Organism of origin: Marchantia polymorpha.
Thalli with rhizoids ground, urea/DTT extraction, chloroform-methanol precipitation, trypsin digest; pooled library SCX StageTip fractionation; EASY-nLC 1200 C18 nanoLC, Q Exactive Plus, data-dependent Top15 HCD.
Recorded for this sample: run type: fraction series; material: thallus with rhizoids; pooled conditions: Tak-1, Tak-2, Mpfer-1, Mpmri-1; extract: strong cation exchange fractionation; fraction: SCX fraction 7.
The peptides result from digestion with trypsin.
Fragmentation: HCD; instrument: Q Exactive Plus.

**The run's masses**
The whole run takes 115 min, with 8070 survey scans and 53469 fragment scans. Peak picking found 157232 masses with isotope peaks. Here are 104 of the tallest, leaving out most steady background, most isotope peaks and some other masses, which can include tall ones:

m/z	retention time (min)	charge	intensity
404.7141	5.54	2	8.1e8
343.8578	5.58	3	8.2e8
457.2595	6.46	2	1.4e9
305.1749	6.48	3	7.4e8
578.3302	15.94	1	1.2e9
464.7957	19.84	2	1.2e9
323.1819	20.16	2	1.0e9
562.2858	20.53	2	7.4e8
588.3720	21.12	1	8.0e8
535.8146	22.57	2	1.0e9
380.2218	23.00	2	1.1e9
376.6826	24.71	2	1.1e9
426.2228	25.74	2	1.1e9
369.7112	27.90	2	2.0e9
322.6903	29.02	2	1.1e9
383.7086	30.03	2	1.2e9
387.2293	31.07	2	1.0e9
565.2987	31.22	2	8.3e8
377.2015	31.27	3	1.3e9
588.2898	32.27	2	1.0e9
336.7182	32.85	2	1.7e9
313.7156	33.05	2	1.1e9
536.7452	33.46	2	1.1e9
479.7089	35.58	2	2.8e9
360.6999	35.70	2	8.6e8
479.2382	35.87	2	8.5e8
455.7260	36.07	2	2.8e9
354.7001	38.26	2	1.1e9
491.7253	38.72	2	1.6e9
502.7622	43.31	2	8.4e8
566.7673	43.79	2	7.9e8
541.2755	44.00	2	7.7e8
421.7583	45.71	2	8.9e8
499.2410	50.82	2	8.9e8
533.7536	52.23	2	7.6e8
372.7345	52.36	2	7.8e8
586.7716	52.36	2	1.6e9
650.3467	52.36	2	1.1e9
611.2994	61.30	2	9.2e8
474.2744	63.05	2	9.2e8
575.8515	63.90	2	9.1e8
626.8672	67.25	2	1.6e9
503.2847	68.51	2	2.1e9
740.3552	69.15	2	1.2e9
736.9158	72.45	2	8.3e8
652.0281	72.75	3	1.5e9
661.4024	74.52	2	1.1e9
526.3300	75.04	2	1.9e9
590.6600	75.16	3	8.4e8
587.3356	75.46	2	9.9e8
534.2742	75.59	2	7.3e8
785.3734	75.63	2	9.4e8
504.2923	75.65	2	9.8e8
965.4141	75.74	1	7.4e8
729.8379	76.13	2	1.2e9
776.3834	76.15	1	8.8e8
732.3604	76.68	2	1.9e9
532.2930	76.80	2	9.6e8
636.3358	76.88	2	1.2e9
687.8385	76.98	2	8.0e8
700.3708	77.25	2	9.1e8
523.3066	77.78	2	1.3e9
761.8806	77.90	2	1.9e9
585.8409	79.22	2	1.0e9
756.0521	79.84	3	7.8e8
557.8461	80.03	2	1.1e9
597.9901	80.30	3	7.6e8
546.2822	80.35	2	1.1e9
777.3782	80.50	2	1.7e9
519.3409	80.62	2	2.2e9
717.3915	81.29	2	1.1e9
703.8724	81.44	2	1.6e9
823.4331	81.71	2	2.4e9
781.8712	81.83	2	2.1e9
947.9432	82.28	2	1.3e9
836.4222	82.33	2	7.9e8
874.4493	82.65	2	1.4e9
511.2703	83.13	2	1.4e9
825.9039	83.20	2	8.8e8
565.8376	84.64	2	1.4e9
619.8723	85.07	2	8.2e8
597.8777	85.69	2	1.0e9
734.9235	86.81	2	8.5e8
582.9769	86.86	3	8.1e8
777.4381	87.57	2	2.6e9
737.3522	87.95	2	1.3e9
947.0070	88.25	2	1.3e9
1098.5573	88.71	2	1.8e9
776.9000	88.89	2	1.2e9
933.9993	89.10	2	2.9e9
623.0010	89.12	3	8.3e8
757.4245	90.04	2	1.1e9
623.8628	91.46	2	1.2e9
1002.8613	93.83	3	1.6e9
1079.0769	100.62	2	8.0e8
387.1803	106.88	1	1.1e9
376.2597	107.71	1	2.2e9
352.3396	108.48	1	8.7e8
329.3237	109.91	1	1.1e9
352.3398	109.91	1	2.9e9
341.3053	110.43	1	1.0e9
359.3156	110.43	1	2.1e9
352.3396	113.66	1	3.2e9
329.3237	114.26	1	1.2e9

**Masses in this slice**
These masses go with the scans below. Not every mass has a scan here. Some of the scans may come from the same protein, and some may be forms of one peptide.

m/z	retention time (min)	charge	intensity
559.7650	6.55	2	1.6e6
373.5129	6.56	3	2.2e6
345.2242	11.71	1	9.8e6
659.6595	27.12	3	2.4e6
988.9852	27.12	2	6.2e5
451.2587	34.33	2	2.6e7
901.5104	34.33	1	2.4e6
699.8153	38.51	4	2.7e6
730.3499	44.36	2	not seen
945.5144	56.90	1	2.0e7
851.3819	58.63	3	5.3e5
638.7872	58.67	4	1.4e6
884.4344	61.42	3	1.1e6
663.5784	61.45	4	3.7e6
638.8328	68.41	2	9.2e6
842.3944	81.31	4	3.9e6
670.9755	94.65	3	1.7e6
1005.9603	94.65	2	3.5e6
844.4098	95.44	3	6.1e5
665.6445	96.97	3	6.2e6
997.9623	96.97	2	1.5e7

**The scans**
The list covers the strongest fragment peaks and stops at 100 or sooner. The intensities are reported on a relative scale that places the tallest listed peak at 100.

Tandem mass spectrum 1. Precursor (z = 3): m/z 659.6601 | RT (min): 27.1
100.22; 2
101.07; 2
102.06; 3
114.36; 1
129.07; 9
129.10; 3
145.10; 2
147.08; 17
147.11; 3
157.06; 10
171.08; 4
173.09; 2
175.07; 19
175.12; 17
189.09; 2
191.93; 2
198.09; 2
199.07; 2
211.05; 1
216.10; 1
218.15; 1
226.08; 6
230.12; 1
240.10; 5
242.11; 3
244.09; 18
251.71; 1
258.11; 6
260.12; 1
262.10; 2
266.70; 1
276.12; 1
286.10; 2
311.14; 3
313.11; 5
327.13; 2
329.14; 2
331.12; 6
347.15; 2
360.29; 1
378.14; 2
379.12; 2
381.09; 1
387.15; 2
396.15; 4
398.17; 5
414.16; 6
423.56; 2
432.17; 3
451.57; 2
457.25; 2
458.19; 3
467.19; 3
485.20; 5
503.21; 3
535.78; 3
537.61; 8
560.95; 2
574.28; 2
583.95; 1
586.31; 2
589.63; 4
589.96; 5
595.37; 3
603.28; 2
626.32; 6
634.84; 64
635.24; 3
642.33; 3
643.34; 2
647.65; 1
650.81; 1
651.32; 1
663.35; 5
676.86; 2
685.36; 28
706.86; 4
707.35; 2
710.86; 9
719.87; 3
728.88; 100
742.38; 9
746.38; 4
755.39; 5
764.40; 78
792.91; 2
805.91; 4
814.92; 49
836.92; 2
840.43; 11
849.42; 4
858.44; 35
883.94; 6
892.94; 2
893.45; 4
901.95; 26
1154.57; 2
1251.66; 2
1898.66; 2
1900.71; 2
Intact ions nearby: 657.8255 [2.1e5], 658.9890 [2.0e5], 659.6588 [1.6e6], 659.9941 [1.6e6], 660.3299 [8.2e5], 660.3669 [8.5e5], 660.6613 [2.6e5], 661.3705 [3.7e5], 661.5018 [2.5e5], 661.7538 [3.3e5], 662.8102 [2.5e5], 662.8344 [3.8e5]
Candidate: SSSSTASTPTATRPSTPNAR
ID confidence: 99%
Runners-up: none
Source protein: Uncharacterized protein (AXG93_938s1040, A0A176VRJ9)
Marked peaks: 728.88 is y14^2, 764.40 is y15^2, 634.84 is y12^2, 814.92 is y16^2, 858.44 is y17^2, 685.36 is y13^2, 901.95 is y18^2, 175.07 is b2, 244.09 is b3-18, 147.08 is a2, 175.12 is y1, 157.06 is b2-18, 742.38 is y7, 331.12 is b4-18, 626.32 is y12-17^2, 258.11 is internal SST-18, 755.39 is y15-18^2, 805.91 is y16-18^2, 171.08 is internal ST-18, 849.42 is y17-18^2, 242.11 is internal STA-18, 503.21 is b6-18, 719.87 is y14-18^2, 432.17 is b5-18, 173.09 is internal TA, 586.31 is y11^2, 189.09 is internal ST, 262.10 is b3, 457.25 is y4, 145.10 is internal TA-28, 347.15 is internal SSTA, 276.12 is internal SST, 260.12 is internal STA

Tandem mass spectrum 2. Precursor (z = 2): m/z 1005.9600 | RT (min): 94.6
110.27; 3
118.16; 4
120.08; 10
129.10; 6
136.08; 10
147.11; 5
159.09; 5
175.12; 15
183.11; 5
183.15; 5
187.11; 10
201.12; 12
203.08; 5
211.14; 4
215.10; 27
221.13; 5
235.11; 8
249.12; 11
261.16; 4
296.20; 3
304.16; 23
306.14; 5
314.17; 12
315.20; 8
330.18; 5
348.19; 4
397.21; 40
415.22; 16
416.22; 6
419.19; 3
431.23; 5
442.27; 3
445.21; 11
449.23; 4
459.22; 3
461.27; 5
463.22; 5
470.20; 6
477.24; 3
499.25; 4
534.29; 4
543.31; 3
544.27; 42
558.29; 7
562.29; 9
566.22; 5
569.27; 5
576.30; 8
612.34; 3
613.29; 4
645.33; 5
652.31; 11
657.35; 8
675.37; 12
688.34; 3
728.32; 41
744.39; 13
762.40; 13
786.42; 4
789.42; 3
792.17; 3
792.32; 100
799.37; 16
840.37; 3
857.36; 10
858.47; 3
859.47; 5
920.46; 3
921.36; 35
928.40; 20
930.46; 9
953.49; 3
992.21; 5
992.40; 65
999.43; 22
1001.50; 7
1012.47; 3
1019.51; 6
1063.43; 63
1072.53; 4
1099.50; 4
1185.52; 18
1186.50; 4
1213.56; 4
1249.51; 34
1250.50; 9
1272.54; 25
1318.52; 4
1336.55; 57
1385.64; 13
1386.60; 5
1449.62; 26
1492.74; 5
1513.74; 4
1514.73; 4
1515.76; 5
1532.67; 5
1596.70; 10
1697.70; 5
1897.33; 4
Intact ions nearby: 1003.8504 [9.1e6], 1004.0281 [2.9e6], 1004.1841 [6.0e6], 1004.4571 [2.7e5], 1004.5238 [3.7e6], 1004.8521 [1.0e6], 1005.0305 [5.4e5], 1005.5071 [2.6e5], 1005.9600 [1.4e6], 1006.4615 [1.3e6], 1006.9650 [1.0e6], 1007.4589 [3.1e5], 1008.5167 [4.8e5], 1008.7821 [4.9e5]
Candidate: DVVTFLSWAAEPEM[Oxidation]DER
ID confidence: 99%
Runners-up: none
Source protein: Cytochrome c domain-containing protein (AXG93_4859s1000, A0A176WEB2)
Marked peaks: 792.32 is y6, 992.40 is y8, 1063.43 is y9, 1336.55 is y11, 544.27 is b5-18, 728.32 is y6-64, 397.21 is b4-18, 921.36 is y7, 1249.51 is y10, 215.10 is b2, 1449.62 is y12, 1272.54 is y11-64, 304.16 is y2, 999.43 is y9-64, 928.40 is y8-64, 415.22 is b4, 175.12 is y1, 744.39 is b7-18, 762.40 is b7, 201.12 is internal VT, 675.37 is b6, 314.17 is b3, 249.12 is internal TF, 1596.70 is y13, 120.08 is imm F, 187.11 is a2, 857.36 is y7-64, 930.46 is b8-18, 562.29 is b5, 657.35 is b6-18, 1001.50 is b9-18, 1019.51 is b9, 221.13 is internal TF-28, 566.22 is y4, 183.11 is internal VT-18, 461.27 is internal VTFL, 159.09 is imm W, 534.29 is a5, 1072.53 is b10-18, 261.16 is internal FL, 840.37 is y14-18^2, 419.19 is y3

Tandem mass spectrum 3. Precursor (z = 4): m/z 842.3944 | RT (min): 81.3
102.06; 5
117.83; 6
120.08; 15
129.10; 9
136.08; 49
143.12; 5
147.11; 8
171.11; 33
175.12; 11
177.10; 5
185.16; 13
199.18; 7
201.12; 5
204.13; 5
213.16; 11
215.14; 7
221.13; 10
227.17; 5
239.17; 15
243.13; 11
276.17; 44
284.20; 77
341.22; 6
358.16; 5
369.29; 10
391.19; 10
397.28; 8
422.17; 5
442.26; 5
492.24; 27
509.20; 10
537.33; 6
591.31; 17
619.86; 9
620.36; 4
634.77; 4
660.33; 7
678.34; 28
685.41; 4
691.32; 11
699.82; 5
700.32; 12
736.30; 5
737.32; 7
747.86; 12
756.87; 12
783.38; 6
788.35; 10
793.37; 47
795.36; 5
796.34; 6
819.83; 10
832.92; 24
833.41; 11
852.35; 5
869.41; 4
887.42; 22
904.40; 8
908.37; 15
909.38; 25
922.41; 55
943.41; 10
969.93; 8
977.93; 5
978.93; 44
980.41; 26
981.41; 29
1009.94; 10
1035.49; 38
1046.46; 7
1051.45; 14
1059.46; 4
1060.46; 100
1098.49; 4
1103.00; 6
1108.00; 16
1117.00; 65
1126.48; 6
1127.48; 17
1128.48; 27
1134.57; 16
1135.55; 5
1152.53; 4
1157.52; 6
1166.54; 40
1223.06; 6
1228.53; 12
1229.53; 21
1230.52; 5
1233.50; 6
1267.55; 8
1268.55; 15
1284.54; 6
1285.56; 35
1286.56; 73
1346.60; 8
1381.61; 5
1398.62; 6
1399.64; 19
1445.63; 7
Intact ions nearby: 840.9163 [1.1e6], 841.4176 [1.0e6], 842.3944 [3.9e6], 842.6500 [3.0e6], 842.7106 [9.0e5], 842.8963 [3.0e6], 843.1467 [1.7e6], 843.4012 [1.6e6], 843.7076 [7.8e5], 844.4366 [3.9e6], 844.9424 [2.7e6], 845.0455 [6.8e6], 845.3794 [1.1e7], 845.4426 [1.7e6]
Candidate: ESTYVHAVPDSDSREPDAYIVLEDSVTDTR
ID confidence: 99%
Runners-up: none
Source protein: Uncharacterized protein (AXG93_938s1040, A0A176VRJ9)
Marked peaks: 1060.46 is b19^2, 1117.00 is b20^2, 922.41 is y8, 136.08 is imm Y, 793.37 is y7, 276.17 is y2, 978.93 is b18^2, 1166.54 is b21^2, 1035.49 is y9, 678.34 is y6, 492.24 is y4, 887.42 is b8, 591.31 is y5, 1108.00 is b20-18^2, 1134.57 is y10, 1051.45 is b19-18^2, 185.16 is internal IV-28, 175.12 is y1, 213.16 is internal IV, 243.13 is internal LE, 943.41 is b17^2, 788.35 is b7, 391.19 is y3, 969.93 is b18-18^2, 904.40 is y8-18, 215.14 is internal LE-28, 660.33 is y17^3, 358.16 is internal LED, 201.12 is internal VT, 102.06 is a1, 869.41 is b8-18
Likely interfering peptide: VALLGTFAGDNLSC[Carbamidomethyl]DK (2+), giving 147.11 is y1, 171.11 is b2, 284.20 is b3, 397.28 is b4, 422.17 is y3, 509.20 is y4, 908.37 is y8, 1126.48 is y10

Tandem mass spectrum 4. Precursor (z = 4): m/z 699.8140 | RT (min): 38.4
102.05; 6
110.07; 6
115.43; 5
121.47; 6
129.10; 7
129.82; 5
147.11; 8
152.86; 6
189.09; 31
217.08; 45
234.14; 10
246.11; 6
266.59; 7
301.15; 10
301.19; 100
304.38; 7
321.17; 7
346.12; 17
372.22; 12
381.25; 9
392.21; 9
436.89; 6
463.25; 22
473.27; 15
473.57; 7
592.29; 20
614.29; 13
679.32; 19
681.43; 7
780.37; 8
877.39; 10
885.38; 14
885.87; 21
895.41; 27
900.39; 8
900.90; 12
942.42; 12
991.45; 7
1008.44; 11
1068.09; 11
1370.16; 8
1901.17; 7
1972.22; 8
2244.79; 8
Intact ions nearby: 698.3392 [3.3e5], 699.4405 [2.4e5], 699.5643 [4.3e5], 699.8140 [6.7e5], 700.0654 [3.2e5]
Candidate: SEELNQGSGPHHPGDASSLDTSEAASSK as its M+1 isotope
ID confidence: 90%
Runners-up: none
Source protein: Uncharacterized protein (AXG93_938s1040, A0A176VRJ9)
Marked peaks: 217.08 is b2, 189.09 is a2, 895.41 is y9, 463.25 is y5, 885.87 is b18-17^2, 592.29 is y6, 679.32 is y7, 346.12 is b3, 942.42 is b19-17^2, 1008.44 is b20^2, 877.39 is y9-18, 234.14 is y2, 392.21 is y4, 780.37 is y8, 147.11 is y1, 321.17 is y3, 991.45 is y10-17, 129.10 is y1-18, 102.05 is imm E, 110.07 is imm H

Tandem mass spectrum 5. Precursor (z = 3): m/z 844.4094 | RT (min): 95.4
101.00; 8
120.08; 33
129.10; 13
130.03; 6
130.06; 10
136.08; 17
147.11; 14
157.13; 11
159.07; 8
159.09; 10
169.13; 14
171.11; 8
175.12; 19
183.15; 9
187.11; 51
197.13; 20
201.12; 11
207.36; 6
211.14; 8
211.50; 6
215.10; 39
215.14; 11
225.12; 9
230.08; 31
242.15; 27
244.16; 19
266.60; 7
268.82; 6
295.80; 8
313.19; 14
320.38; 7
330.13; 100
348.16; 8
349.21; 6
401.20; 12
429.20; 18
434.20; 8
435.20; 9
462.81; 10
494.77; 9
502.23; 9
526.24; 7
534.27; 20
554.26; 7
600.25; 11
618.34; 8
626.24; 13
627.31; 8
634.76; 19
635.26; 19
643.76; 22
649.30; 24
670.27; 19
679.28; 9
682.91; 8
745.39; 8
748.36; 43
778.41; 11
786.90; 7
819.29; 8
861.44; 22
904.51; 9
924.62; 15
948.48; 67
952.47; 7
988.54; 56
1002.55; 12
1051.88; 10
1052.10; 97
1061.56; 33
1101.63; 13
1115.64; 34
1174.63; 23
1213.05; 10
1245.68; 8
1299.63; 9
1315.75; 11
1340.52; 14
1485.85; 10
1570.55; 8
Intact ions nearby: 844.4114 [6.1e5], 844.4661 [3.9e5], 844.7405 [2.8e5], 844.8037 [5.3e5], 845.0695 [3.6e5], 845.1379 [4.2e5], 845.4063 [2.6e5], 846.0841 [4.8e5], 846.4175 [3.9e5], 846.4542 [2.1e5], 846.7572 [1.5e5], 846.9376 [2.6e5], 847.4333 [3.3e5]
Candidate: LQADENDNANNSALLSLVDVMER
ID confidence: 99%
Runners-up: none
Source protein: Uncharacterized protein (AXG93_938s1040, A0A176VRJ9)
Marked peaks: 948.48 is y8, 748.36 is y6, 1061.56 is y9, 242.15 is b2, 649.30 is y5, 1174.63 is y10, 861.44 is y7, 534.27 is y4, 175.12 is y1, 313.19 is b3, 1340.52 is b13-17, 225.12 is b2-17, 435.20 is y3, 1245.68 is y11
Likely interfering peptide: DVDVPVVGGHAGITILPLFSQATPK (3+), giving 147.11 is y1, 215.10 is b2, 244.16 is y2, 330.13 is b3, 429.20 is b4, 988.54 is y9, 1101.63 is y10, 1315.75 is y12, 1485.85 is y14

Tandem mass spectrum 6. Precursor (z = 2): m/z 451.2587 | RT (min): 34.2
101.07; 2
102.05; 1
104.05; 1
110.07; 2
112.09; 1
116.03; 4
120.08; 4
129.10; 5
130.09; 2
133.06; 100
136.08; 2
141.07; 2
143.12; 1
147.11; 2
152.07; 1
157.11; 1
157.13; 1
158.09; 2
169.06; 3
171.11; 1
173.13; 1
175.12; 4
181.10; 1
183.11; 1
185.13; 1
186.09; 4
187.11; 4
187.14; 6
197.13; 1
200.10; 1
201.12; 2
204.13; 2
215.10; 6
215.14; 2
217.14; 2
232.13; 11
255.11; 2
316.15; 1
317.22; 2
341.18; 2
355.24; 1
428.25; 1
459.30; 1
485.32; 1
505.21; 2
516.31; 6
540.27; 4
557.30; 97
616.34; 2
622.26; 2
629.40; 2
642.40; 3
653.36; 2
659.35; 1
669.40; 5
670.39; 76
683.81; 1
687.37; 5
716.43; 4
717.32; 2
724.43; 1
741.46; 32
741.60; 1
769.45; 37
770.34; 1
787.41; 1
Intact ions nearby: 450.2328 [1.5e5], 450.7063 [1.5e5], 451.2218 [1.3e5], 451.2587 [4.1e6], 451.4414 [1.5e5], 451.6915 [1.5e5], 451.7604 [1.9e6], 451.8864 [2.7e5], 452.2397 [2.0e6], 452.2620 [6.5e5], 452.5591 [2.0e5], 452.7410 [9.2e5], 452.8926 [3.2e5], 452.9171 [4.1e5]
Candidate: RVVSDIVN
ID confidence: 90%
Runners-up: none
Source protein: Cytochrome c domain-containing protein (AXG93_4859s1000, A0A176WEB2)
Marked peaks: 133.06 is y1, 557.30 is b5, 670.39 is b6, 769.45 is b7, 741.46 is a7, 232.13 is y2, 215.10 is y2-17, 187.11 is internal VS, 116.03 is y1-17, 540.27 is b5-17, 653.36 is b6-17, 112.09 is imm R-17, 355.24 is b3, 316.15 is internal SDI

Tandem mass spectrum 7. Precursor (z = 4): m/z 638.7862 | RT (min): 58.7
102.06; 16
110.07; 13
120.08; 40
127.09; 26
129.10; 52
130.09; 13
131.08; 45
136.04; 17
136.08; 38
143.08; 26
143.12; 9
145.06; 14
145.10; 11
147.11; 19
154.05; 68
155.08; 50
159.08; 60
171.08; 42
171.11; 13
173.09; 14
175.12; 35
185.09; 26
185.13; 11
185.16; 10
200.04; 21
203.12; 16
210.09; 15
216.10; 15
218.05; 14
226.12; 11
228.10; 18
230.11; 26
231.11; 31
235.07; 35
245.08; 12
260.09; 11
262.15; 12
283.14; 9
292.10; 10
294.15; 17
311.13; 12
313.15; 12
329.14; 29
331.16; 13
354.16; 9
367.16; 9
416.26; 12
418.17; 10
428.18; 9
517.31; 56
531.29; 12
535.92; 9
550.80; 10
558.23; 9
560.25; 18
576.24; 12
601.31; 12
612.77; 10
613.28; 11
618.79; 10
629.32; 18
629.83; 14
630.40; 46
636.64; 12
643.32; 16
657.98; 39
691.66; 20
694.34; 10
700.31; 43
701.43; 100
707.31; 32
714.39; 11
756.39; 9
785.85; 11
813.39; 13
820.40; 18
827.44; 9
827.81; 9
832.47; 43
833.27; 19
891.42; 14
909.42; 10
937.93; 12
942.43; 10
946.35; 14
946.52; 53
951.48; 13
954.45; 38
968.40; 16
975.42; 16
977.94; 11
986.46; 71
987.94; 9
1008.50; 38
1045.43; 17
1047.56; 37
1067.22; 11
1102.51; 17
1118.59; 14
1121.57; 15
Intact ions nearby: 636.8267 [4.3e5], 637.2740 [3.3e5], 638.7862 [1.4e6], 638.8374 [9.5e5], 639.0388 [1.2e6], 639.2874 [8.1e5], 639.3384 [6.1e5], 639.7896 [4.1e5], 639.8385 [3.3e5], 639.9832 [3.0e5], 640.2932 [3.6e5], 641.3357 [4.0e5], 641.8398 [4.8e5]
Candidate: SM[Oxidation]GSTTPGPDNKDEDLALFHEM[Oxidation]K
ID confidence: 99%
Runners-up: none
Source protein: Uncharacterized protein (AXG93_938s1040, A0A176VRJ9)
Marked peaks: 986.46 is y17^2, 129.10 is y1-18, 171.08 is b2-64, 120.08 is imm F, 657.98 is y17^3, 954.45 is y17-64^2, 235.07 is b2, 707.31 is y5, 691.66 is y18^3, 147.11 is y1, 228.10 is b3-64, 820.40 is y6, 560.25 is y4, 294.15 is y2, 102.06 is imm E, 643.32 is y5-64, 130.09 is y1-17, 110.07 is imm H, 937.93 is y16^2, 977.94 is y17-17^2, 909.42 is y15^2, 292.10 is b3, 827.44 is y7-64, 367.16 is internal PGPD, 354.16 is y5^2, 987.94 is b19-18^2, 535.92 is y13^3
Likely interfering peptide: SAATNMAITLQR (2+), giving 159.08 is b2, 175.12 is y1, 230.11 is b3, 331.16 is b4, 416.26 is y3, 517.31 is y4, 576.24 is b6, 701.43 is y6, 1047.56 is y9, 1118.59 is y10

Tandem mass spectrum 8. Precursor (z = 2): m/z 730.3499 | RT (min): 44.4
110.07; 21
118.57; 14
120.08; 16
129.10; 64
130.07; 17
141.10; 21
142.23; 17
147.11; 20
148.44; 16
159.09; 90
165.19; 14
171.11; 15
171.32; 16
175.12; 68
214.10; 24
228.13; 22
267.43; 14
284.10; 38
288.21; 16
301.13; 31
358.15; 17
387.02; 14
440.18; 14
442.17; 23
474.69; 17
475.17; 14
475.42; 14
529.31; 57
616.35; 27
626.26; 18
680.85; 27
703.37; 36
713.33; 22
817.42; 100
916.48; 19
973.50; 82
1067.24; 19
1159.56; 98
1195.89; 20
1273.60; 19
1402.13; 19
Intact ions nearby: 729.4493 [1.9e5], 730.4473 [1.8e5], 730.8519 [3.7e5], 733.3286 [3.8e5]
Candidate: WNGEGVNSSPASVR
ID confidence: 99%
Runners-up: none
Source protein: Uncharacterized protein (AXG93_938s1040, A0A176VRJ9)
Marked peaks: 817.42 is y8, 1159.56 is y12, 159.09 is imm W, 973.50 is y10, 175.12 is y1, 529.31 is y5, 284.10 is b2-17, 703.37 is y7, 301.13 is b2, 616.35 is y6, 916.48 is y9, 1273.60 is y13, 626.26 is b6-17, 358.15 is b3

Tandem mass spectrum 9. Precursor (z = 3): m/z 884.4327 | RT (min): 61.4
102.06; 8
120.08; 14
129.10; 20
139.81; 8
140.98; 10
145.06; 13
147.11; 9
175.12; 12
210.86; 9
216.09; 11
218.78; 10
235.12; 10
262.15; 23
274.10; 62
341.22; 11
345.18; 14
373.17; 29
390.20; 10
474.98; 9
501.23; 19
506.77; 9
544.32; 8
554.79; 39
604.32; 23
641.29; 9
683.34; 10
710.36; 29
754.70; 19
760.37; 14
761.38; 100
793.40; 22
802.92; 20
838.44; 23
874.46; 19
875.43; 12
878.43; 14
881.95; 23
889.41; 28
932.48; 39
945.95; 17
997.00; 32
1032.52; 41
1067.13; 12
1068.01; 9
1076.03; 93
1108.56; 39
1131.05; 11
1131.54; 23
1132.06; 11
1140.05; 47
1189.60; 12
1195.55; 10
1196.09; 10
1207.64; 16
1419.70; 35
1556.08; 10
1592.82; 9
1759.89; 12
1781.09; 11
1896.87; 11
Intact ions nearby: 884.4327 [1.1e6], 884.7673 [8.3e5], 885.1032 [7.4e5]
Candidate: SGEVQSAETSAGKPDVPHLPSVSESR
ID confidence: 99%
Runners-up: none
Source protein: Uncharacterized protein (AXG93_938s1040, A0A176VRJ9)
Marked peaks: 761.38 is y7, 1076.03 is y21^2, 274.10 is b3, 1140.05 is y22^2, 1032.52 is y20^2, 554.79 is y10^2, 932.48 is y18^2, 1108.56 is y10, 1419.70 is y13, 997.00 is y19^2, 373.17 is b4, 710.36 is y13^2, 889.41 is b18^2, 262.15 is y2, 604.32 is y11^2, 881.95 is y17^2, 838.44 is y16^2, 1131.54 is y22-17^2, 793.40 is y23^3, 802.92 is y15^2, 501.23 is b5, 874.46 is y8, 945.95 is b19^2, 1207.64 is y11, 878.43 is parent-18^3, 345.18 is a4, 145.06 is b2, 1189.60 is y23^2, 175.12 is y1, 1131.05 is b23^2, 235.12 is internal PH, 641.29 is b7-18, 102.06 is imm E

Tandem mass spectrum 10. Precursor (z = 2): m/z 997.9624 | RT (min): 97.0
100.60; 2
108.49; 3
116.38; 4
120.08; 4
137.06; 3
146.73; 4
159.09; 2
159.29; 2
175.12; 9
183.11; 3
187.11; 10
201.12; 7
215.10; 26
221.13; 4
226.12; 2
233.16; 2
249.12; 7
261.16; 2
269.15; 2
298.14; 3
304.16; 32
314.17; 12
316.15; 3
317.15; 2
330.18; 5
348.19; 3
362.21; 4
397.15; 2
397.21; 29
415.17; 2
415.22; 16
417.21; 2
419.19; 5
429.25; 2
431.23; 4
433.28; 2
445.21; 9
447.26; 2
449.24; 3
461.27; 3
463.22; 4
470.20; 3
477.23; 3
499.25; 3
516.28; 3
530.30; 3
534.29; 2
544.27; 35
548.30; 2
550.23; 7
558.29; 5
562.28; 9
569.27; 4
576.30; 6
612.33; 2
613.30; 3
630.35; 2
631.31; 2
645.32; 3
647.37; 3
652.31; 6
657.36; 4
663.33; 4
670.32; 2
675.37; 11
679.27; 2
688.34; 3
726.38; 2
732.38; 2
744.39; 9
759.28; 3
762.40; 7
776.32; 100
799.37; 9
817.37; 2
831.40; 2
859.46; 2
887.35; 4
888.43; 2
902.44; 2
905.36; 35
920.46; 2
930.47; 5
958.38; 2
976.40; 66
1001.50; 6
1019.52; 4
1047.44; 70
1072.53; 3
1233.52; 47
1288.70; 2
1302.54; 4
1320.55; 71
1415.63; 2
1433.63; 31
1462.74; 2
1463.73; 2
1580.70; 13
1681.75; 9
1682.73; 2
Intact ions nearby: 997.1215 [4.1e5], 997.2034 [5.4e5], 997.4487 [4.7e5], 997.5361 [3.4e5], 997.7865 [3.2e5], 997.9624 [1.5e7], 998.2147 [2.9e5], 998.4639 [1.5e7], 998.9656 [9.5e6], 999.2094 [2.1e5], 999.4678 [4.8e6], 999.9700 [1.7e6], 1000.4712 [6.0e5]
Relative to scan 2, this peptide measures about 16.00 Da lighter. The peaks in common include that scan's b4, b5, b6, b7, b9, y1, y2 and y3. Moved by the same mass: that scan's y4 to 550.23, y6 to 776.32, y7 to 905.36, y8 to 976.40, y9 to 1047.44.
Candidate: DVVTFLSWAAEPEMDER
ID confidence: 99%
Runners-up: none
Source protein: Cytochrome c domain-containing protein (AXG93_4859s1000, A0A176WEB2)
Marked peaks: 776.32 is y6, 1320.55 is y11, 1047.44 is y9, 976.40 is y8, 1233.52 is y10, 544.27 is b5-18, 905.36 is y7, 304.16 is y2, 1433.63 is y12, 397.21 is b4-18, 215.10 is b2, 415.22 is b4, 1580.70 is y13, 314.17 is b3, 675.37 is b6, 187.11 is a2, 1681.75 is y14, 744.39 is b7-18, 562.28 is b5, 175.12 is y1, 249.12 is internal TF, 762.40 is b7, 550.23 is y4, 201.12 is internal VT, 1001.50 is b9-18, 330.18 is internal VTF-18, 930.47 is b8-18, 419.19 is y3, 887.35 is y7-18, 657.36 is b6-18, 120.08 is imm F, 362.21 is internal TFL, 1019.52 is b9, 1302.54 is y11-18, 221.13 is internal TF-28, 298.14 is internal AEP, 461.27 is internal VTFL, 183.11 is internal VT-18, 348.19 is internal VTF, 1072.53 is b10-18, 449.24 is internal TFLS, 647.37 is a6, 233.16 is internal FL-28, 534.29 is a5, 679.27 is y5, 159.09 is imm W, 447.26 is internal VVTF, 1415.63 is y12-18, 261.16 is internal FL, 958.38 is y8-18

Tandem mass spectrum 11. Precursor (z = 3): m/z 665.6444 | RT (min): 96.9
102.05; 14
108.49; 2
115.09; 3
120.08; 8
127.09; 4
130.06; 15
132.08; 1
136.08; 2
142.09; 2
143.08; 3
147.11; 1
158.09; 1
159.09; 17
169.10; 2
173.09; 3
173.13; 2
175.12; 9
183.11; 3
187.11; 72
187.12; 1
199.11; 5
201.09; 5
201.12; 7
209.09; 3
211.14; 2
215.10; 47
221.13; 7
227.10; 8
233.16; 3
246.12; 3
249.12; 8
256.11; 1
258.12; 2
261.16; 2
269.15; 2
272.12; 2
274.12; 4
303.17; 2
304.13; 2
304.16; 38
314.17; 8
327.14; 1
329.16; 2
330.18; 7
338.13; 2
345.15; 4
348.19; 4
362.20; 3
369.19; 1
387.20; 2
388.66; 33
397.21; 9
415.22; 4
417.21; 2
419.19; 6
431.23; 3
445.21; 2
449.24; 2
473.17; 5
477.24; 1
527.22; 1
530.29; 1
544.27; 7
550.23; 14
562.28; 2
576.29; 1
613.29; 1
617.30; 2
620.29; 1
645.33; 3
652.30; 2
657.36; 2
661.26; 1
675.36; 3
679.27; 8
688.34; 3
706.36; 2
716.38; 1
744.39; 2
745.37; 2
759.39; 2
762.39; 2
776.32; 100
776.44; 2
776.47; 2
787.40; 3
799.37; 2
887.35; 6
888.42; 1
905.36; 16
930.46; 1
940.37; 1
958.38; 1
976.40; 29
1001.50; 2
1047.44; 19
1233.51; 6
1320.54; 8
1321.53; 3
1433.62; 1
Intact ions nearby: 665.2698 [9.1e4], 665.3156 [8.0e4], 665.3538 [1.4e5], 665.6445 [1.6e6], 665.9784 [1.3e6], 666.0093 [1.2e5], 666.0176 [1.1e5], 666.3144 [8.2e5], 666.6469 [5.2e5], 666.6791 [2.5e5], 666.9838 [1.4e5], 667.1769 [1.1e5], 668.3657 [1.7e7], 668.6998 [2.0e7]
Same neutral mass as scan 10, at another charge and at about the same time. Recurring here: scan 10's y5, y6, y7, y8, y9, y10, y11 and y12.
Candidate: DVVTFLSWAAEPEMDER
ID confidence: 99%
Runners-up: none
Source protein: Cytochrome c domain-containing protein (AXG93_4859s1000, A0A176WEB2)
Marked peaks: 776.32 is y6, 187.11 is a2, 215.10 is b2, 304.16 is y2, 388.66 is y6^2, 976.40 is y8, 1047.44 is y9, 159.09 is imm W, 905.36 is y7, 550.23 is y4, 102.05 is imm E, 397.21 is b4-18, 175.12 is y1, 120.08 is imm F, 314.17 is b3, 249.12 is internal TF, 679.27 is y5, 1320.54 is y11, 227.10 is internal EP, 544.27 is b5-18, 330.18 is internal VTF-18, 221.13 is internal TF-28, 201.12 is internal VT, 419.19 is y3, 1233.51 is y10, 887.35 is y7-18, 473.17 is internal PEMD, 201.09 is internal AE, 199.11 is internal EP-28, 415.22 is b4, 274.12 is internal SW, 348.19 is internal VTF, 345.15 is internal SWA, 246.12 is internal SW-28, 173.09 is internal AE-28, 233.16 is internal FL-28, 115.09 is internal AA-28, 362.20 is internal TFL, 675.36 is b6, 183.11 is internal VT-18, 143.08 is internal AA, 209.09 is internal EP-18, 562.28 is b5, 173.13 is internal VT-28, 762.39 is b7, 329.16 is internal WAA, 261.16 is internal FL, 1001.50 is b9-18, 449.24 is internal TFLS, 272.12 is internal AAE, 744.39 is b7-18, 258.12 is internal WA, 657.36 is b6-18, 387.20 is internal LSW, 1433.62 is y12, 930.46 is b8-18, 369.19 is internal LSW-18, 958.38 is y8-18, 158.09 is y1-17, 256.11 is internal SW-18, 661.26 is y5-18, 327.14 is internal SWA-18

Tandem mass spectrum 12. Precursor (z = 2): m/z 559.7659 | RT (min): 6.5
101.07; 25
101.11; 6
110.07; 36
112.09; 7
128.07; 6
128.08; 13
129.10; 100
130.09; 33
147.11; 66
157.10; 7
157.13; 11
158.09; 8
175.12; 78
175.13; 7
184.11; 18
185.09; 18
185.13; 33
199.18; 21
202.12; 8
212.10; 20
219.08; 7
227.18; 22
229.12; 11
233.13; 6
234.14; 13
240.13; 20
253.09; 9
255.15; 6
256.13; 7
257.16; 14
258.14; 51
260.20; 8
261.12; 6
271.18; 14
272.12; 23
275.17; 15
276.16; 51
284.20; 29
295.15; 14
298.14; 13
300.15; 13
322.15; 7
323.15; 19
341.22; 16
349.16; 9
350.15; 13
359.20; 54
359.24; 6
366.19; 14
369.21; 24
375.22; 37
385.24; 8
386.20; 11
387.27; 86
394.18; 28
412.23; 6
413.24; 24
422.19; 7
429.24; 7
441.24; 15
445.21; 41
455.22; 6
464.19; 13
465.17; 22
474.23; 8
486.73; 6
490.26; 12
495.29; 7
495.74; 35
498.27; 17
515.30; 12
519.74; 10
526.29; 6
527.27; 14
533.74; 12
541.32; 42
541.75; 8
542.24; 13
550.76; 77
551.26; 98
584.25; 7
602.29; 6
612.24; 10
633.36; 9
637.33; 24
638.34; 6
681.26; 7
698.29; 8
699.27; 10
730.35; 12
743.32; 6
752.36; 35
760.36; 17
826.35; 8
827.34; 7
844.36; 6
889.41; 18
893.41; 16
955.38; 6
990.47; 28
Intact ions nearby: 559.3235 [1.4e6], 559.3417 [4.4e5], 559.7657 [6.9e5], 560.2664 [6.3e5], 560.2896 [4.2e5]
Candidate: QTHDFSQQK
ID confidence: 99%
Runners-up: none
Source protein: Uncharacterized protein (AXG93_938s1040, A0A176VRJ9)
Marked peaks: 129.10 is y1-18, 550.76 is parent-18^2, 147.11 is y1, 258.14 is y2-17, 445.21 is y7^2, 110.07 is imm H, 752.36 is y6, 495.74 is y8^2, 130.09 is y1-17, 990.47 is y8, 101.07 is a1, 637.33 is y5, 465.17 is b4-17, 212.10 is b2-18, 889.41 is y7, 275.17 is y2, 257.16 is y2-18, 464.19 is b4-18, 350.15 is b3-17, 490.26 is y4, 386.20 is y3-17, 612.24 is b5-17, 699.27 is b6-17, 349.16 is b3-18, 826.35 is b7-18, 698.29 is b6-18, 202.12 is a2, 844.36 is b7, 101.11 is imm K, 486.73 is y8-18^2, 955.38 is b8-17

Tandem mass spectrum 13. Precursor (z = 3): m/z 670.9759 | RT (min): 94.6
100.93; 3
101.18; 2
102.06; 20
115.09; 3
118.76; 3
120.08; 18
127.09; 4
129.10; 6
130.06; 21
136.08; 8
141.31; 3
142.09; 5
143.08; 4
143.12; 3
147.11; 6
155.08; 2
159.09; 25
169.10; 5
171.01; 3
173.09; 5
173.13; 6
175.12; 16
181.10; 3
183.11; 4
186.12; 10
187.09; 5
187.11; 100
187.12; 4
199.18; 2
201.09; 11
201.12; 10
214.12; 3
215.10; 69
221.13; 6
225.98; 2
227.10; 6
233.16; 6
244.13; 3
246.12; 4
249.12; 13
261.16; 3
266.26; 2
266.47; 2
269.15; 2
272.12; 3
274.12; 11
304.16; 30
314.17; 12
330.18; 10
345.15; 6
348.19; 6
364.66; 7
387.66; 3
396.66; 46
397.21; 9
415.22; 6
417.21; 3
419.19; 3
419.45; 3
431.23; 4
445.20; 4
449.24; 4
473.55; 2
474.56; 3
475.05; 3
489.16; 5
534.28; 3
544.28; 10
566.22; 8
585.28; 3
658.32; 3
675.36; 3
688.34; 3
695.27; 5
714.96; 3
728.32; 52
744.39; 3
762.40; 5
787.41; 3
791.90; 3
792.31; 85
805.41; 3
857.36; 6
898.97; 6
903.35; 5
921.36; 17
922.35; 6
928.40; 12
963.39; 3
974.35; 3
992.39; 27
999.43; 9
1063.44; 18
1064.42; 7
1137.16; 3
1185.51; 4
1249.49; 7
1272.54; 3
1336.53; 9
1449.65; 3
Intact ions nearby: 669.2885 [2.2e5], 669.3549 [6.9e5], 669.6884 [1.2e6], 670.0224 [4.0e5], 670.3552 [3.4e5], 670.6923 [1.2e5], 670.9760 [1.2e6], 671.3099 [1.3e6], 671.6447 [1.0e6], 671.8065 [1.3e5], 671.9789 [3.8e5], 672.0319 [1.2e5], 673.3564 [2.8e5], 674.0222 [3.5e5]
Same neutral mass as scan 2, at another charge and at about the same time. The peaks in common include that scan's y4, y6, y7, y8, y9, y10, y11 and y12.
Candidate: DVVTFLSWAAEPEM[Oxidation]DER
ID confidence: 99%
Runners-up: none
Source protein: Cytochrome c domain-containing protein (AXG93_4859s1000, A0A176WEB2)
Marked peaks: 187.11 is a2, 792.31 is y6, 215.10 is b2, 728.32 is y6-64, 396.66 is y6^2, 304.16 is y2, 992.39 is y8, 159.09 is imm W, 102.06 is imm E, 1063.44 is y9, 120.08 is imm F, 921.36 is y7, 175.12 is y1, 249.12 is internal TF, 314.17 is b3, 928.40 is y8-64, 201.09 is internal AE, 274.12 is internal SW, 544.28 is b5-18, 330.18 is internal VTF-18, 201.12 is internal VT, 397.21 is b4-18, 999.43 is y9-64, 1336.53 is y11, 566.22 is y4, 364.66 is y6-64^2, 1249.49 is y10, 415.22 is b4, 221.13 is internal TF-28, 345.15 is internal SWA, 857.36 is y7-64, 173.13 is internal VT-28, 233.16 is internal FL-28, 348.19 is internal VTF, 227.10 is internal EP, 173.09 is internal AE-28, 489.16 is internal PEM[Oxidation]D, 695.27 is y5, 762.40 is b7, 903.35 is y7-18, 143.08 is internal AA, 183.11 is internal VT-18, 1185.51 is y10-64, 246.12 is internal SW-28, 449.24 is internal TFLS, 1272.54 is y11-64, 419.19 is y3, 744.39 is b7-18, 261.16 is internal FL, 675.36 is b6, 272.12 is internal AAE, 387.66 is y6-18^2, 115.09 is internal AA-28, 1449.65 is y12

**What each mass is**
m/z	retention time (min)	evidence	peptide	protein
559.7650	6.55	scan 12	QTHDFSQQK	Uncharacterized protein (A0A176VRJ9)
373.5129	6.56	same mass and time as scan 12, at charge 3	QTHDFSQQK	Uncharacterized protein (A0A176VRJ9)
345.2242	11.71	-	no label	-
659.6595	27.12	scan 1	SSSSTASTPTATRPSTPNAR	Uncharacterized protein (A0A176VRJ9)
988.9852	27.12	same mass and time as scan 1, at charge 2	SSSSTASTPTATRPSTPNAR	Uncharacterized protein (A0A176VRJ9)
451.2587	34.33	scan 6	RVVSDIVN	Cytochrome c domain-containing protein (A0A176WEB2)
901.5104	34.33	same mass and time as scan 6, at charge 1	RVVSDIVN	Cytochrome c domain-containing protein (A0A176WEB2)
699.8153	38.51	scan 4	SEELNQGSGPHHPGDASSLDTSEAASSK as its M+1 isotope	Uncharacterized protein (A0A176VRJ9)
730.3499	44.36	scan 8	WNGEGVNSSPASVR	Uncharacterized protein (A0A176VRJ9)
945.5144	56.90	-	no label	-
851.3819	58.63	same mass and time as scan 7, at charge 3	SM[Oxidation]GSTTPGPDNKDEDLALFHEM[Oxidation]K	Uncharacterized protein (A0A176VRJ9)
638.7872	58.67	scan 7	SM[Oxidation]GSTTPGPDNKDEDLALFHEM[Oxidation]K	Uncharacterized protein (A0A176VRJ9)
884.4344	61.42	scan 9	SGEVQSAETSAGKPDVPHLPSVSESR	Uncharacterized protein (A0A176VRJ9)
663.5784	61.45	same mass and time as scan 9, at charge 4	SGEVQSAETSAGKPDVPHLPSVSESR	Uncharacterized protein (A0A176VRJ9)
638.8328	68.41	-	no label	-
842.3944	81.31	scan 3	ESTYVHAVPDSDSREPDAYIVLEDSVTDTR	Uncharacterized protein (A0A176VRJ9)
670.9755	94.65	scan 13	DVVTFLSWAAEPEM[Oxidation]DER	Cytochrome c domain-containing protein (A0A176WEB2)
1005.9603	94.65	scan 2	DVVTFLSWAAEPEM[Oxidation]DER	Cytochrome c domain-containing protein (A0A176WEB2)
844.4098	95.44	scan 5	LQADENDNANNSALLSLVDVMER	Uncharacterized protein (A0A176VRJ9)
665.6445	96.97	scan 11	DVVTFLSWAAEPEMDER	Cytochrome c domain-containing protein (A0A176WEB2)
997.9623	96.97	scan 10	DVVTFLSWAAEPEMDER	Cytochrome c domain-containing protein (A0A176WEB2)

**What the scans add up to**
- Scans 1, 3, 4, 5, 7, 8, 9 and 12: 8 peptides of Uncharacterized protein (AXG93_938s1040, A0A176VRJ9). These scans cover residues 12-34, 213-232, 799-807, 856-878, 1632-1659, 2378-2407, 2766-2791 and 3044-3057 of its 3161 residues.
- Scans 2, 6, 10, 11 and 13: 2 peptides of Cytochrome c domain-containing protein (AXG93_4859s1000, A0A176WEB2). These scans cover residues 262-278 and 311-318 of its 318 residues.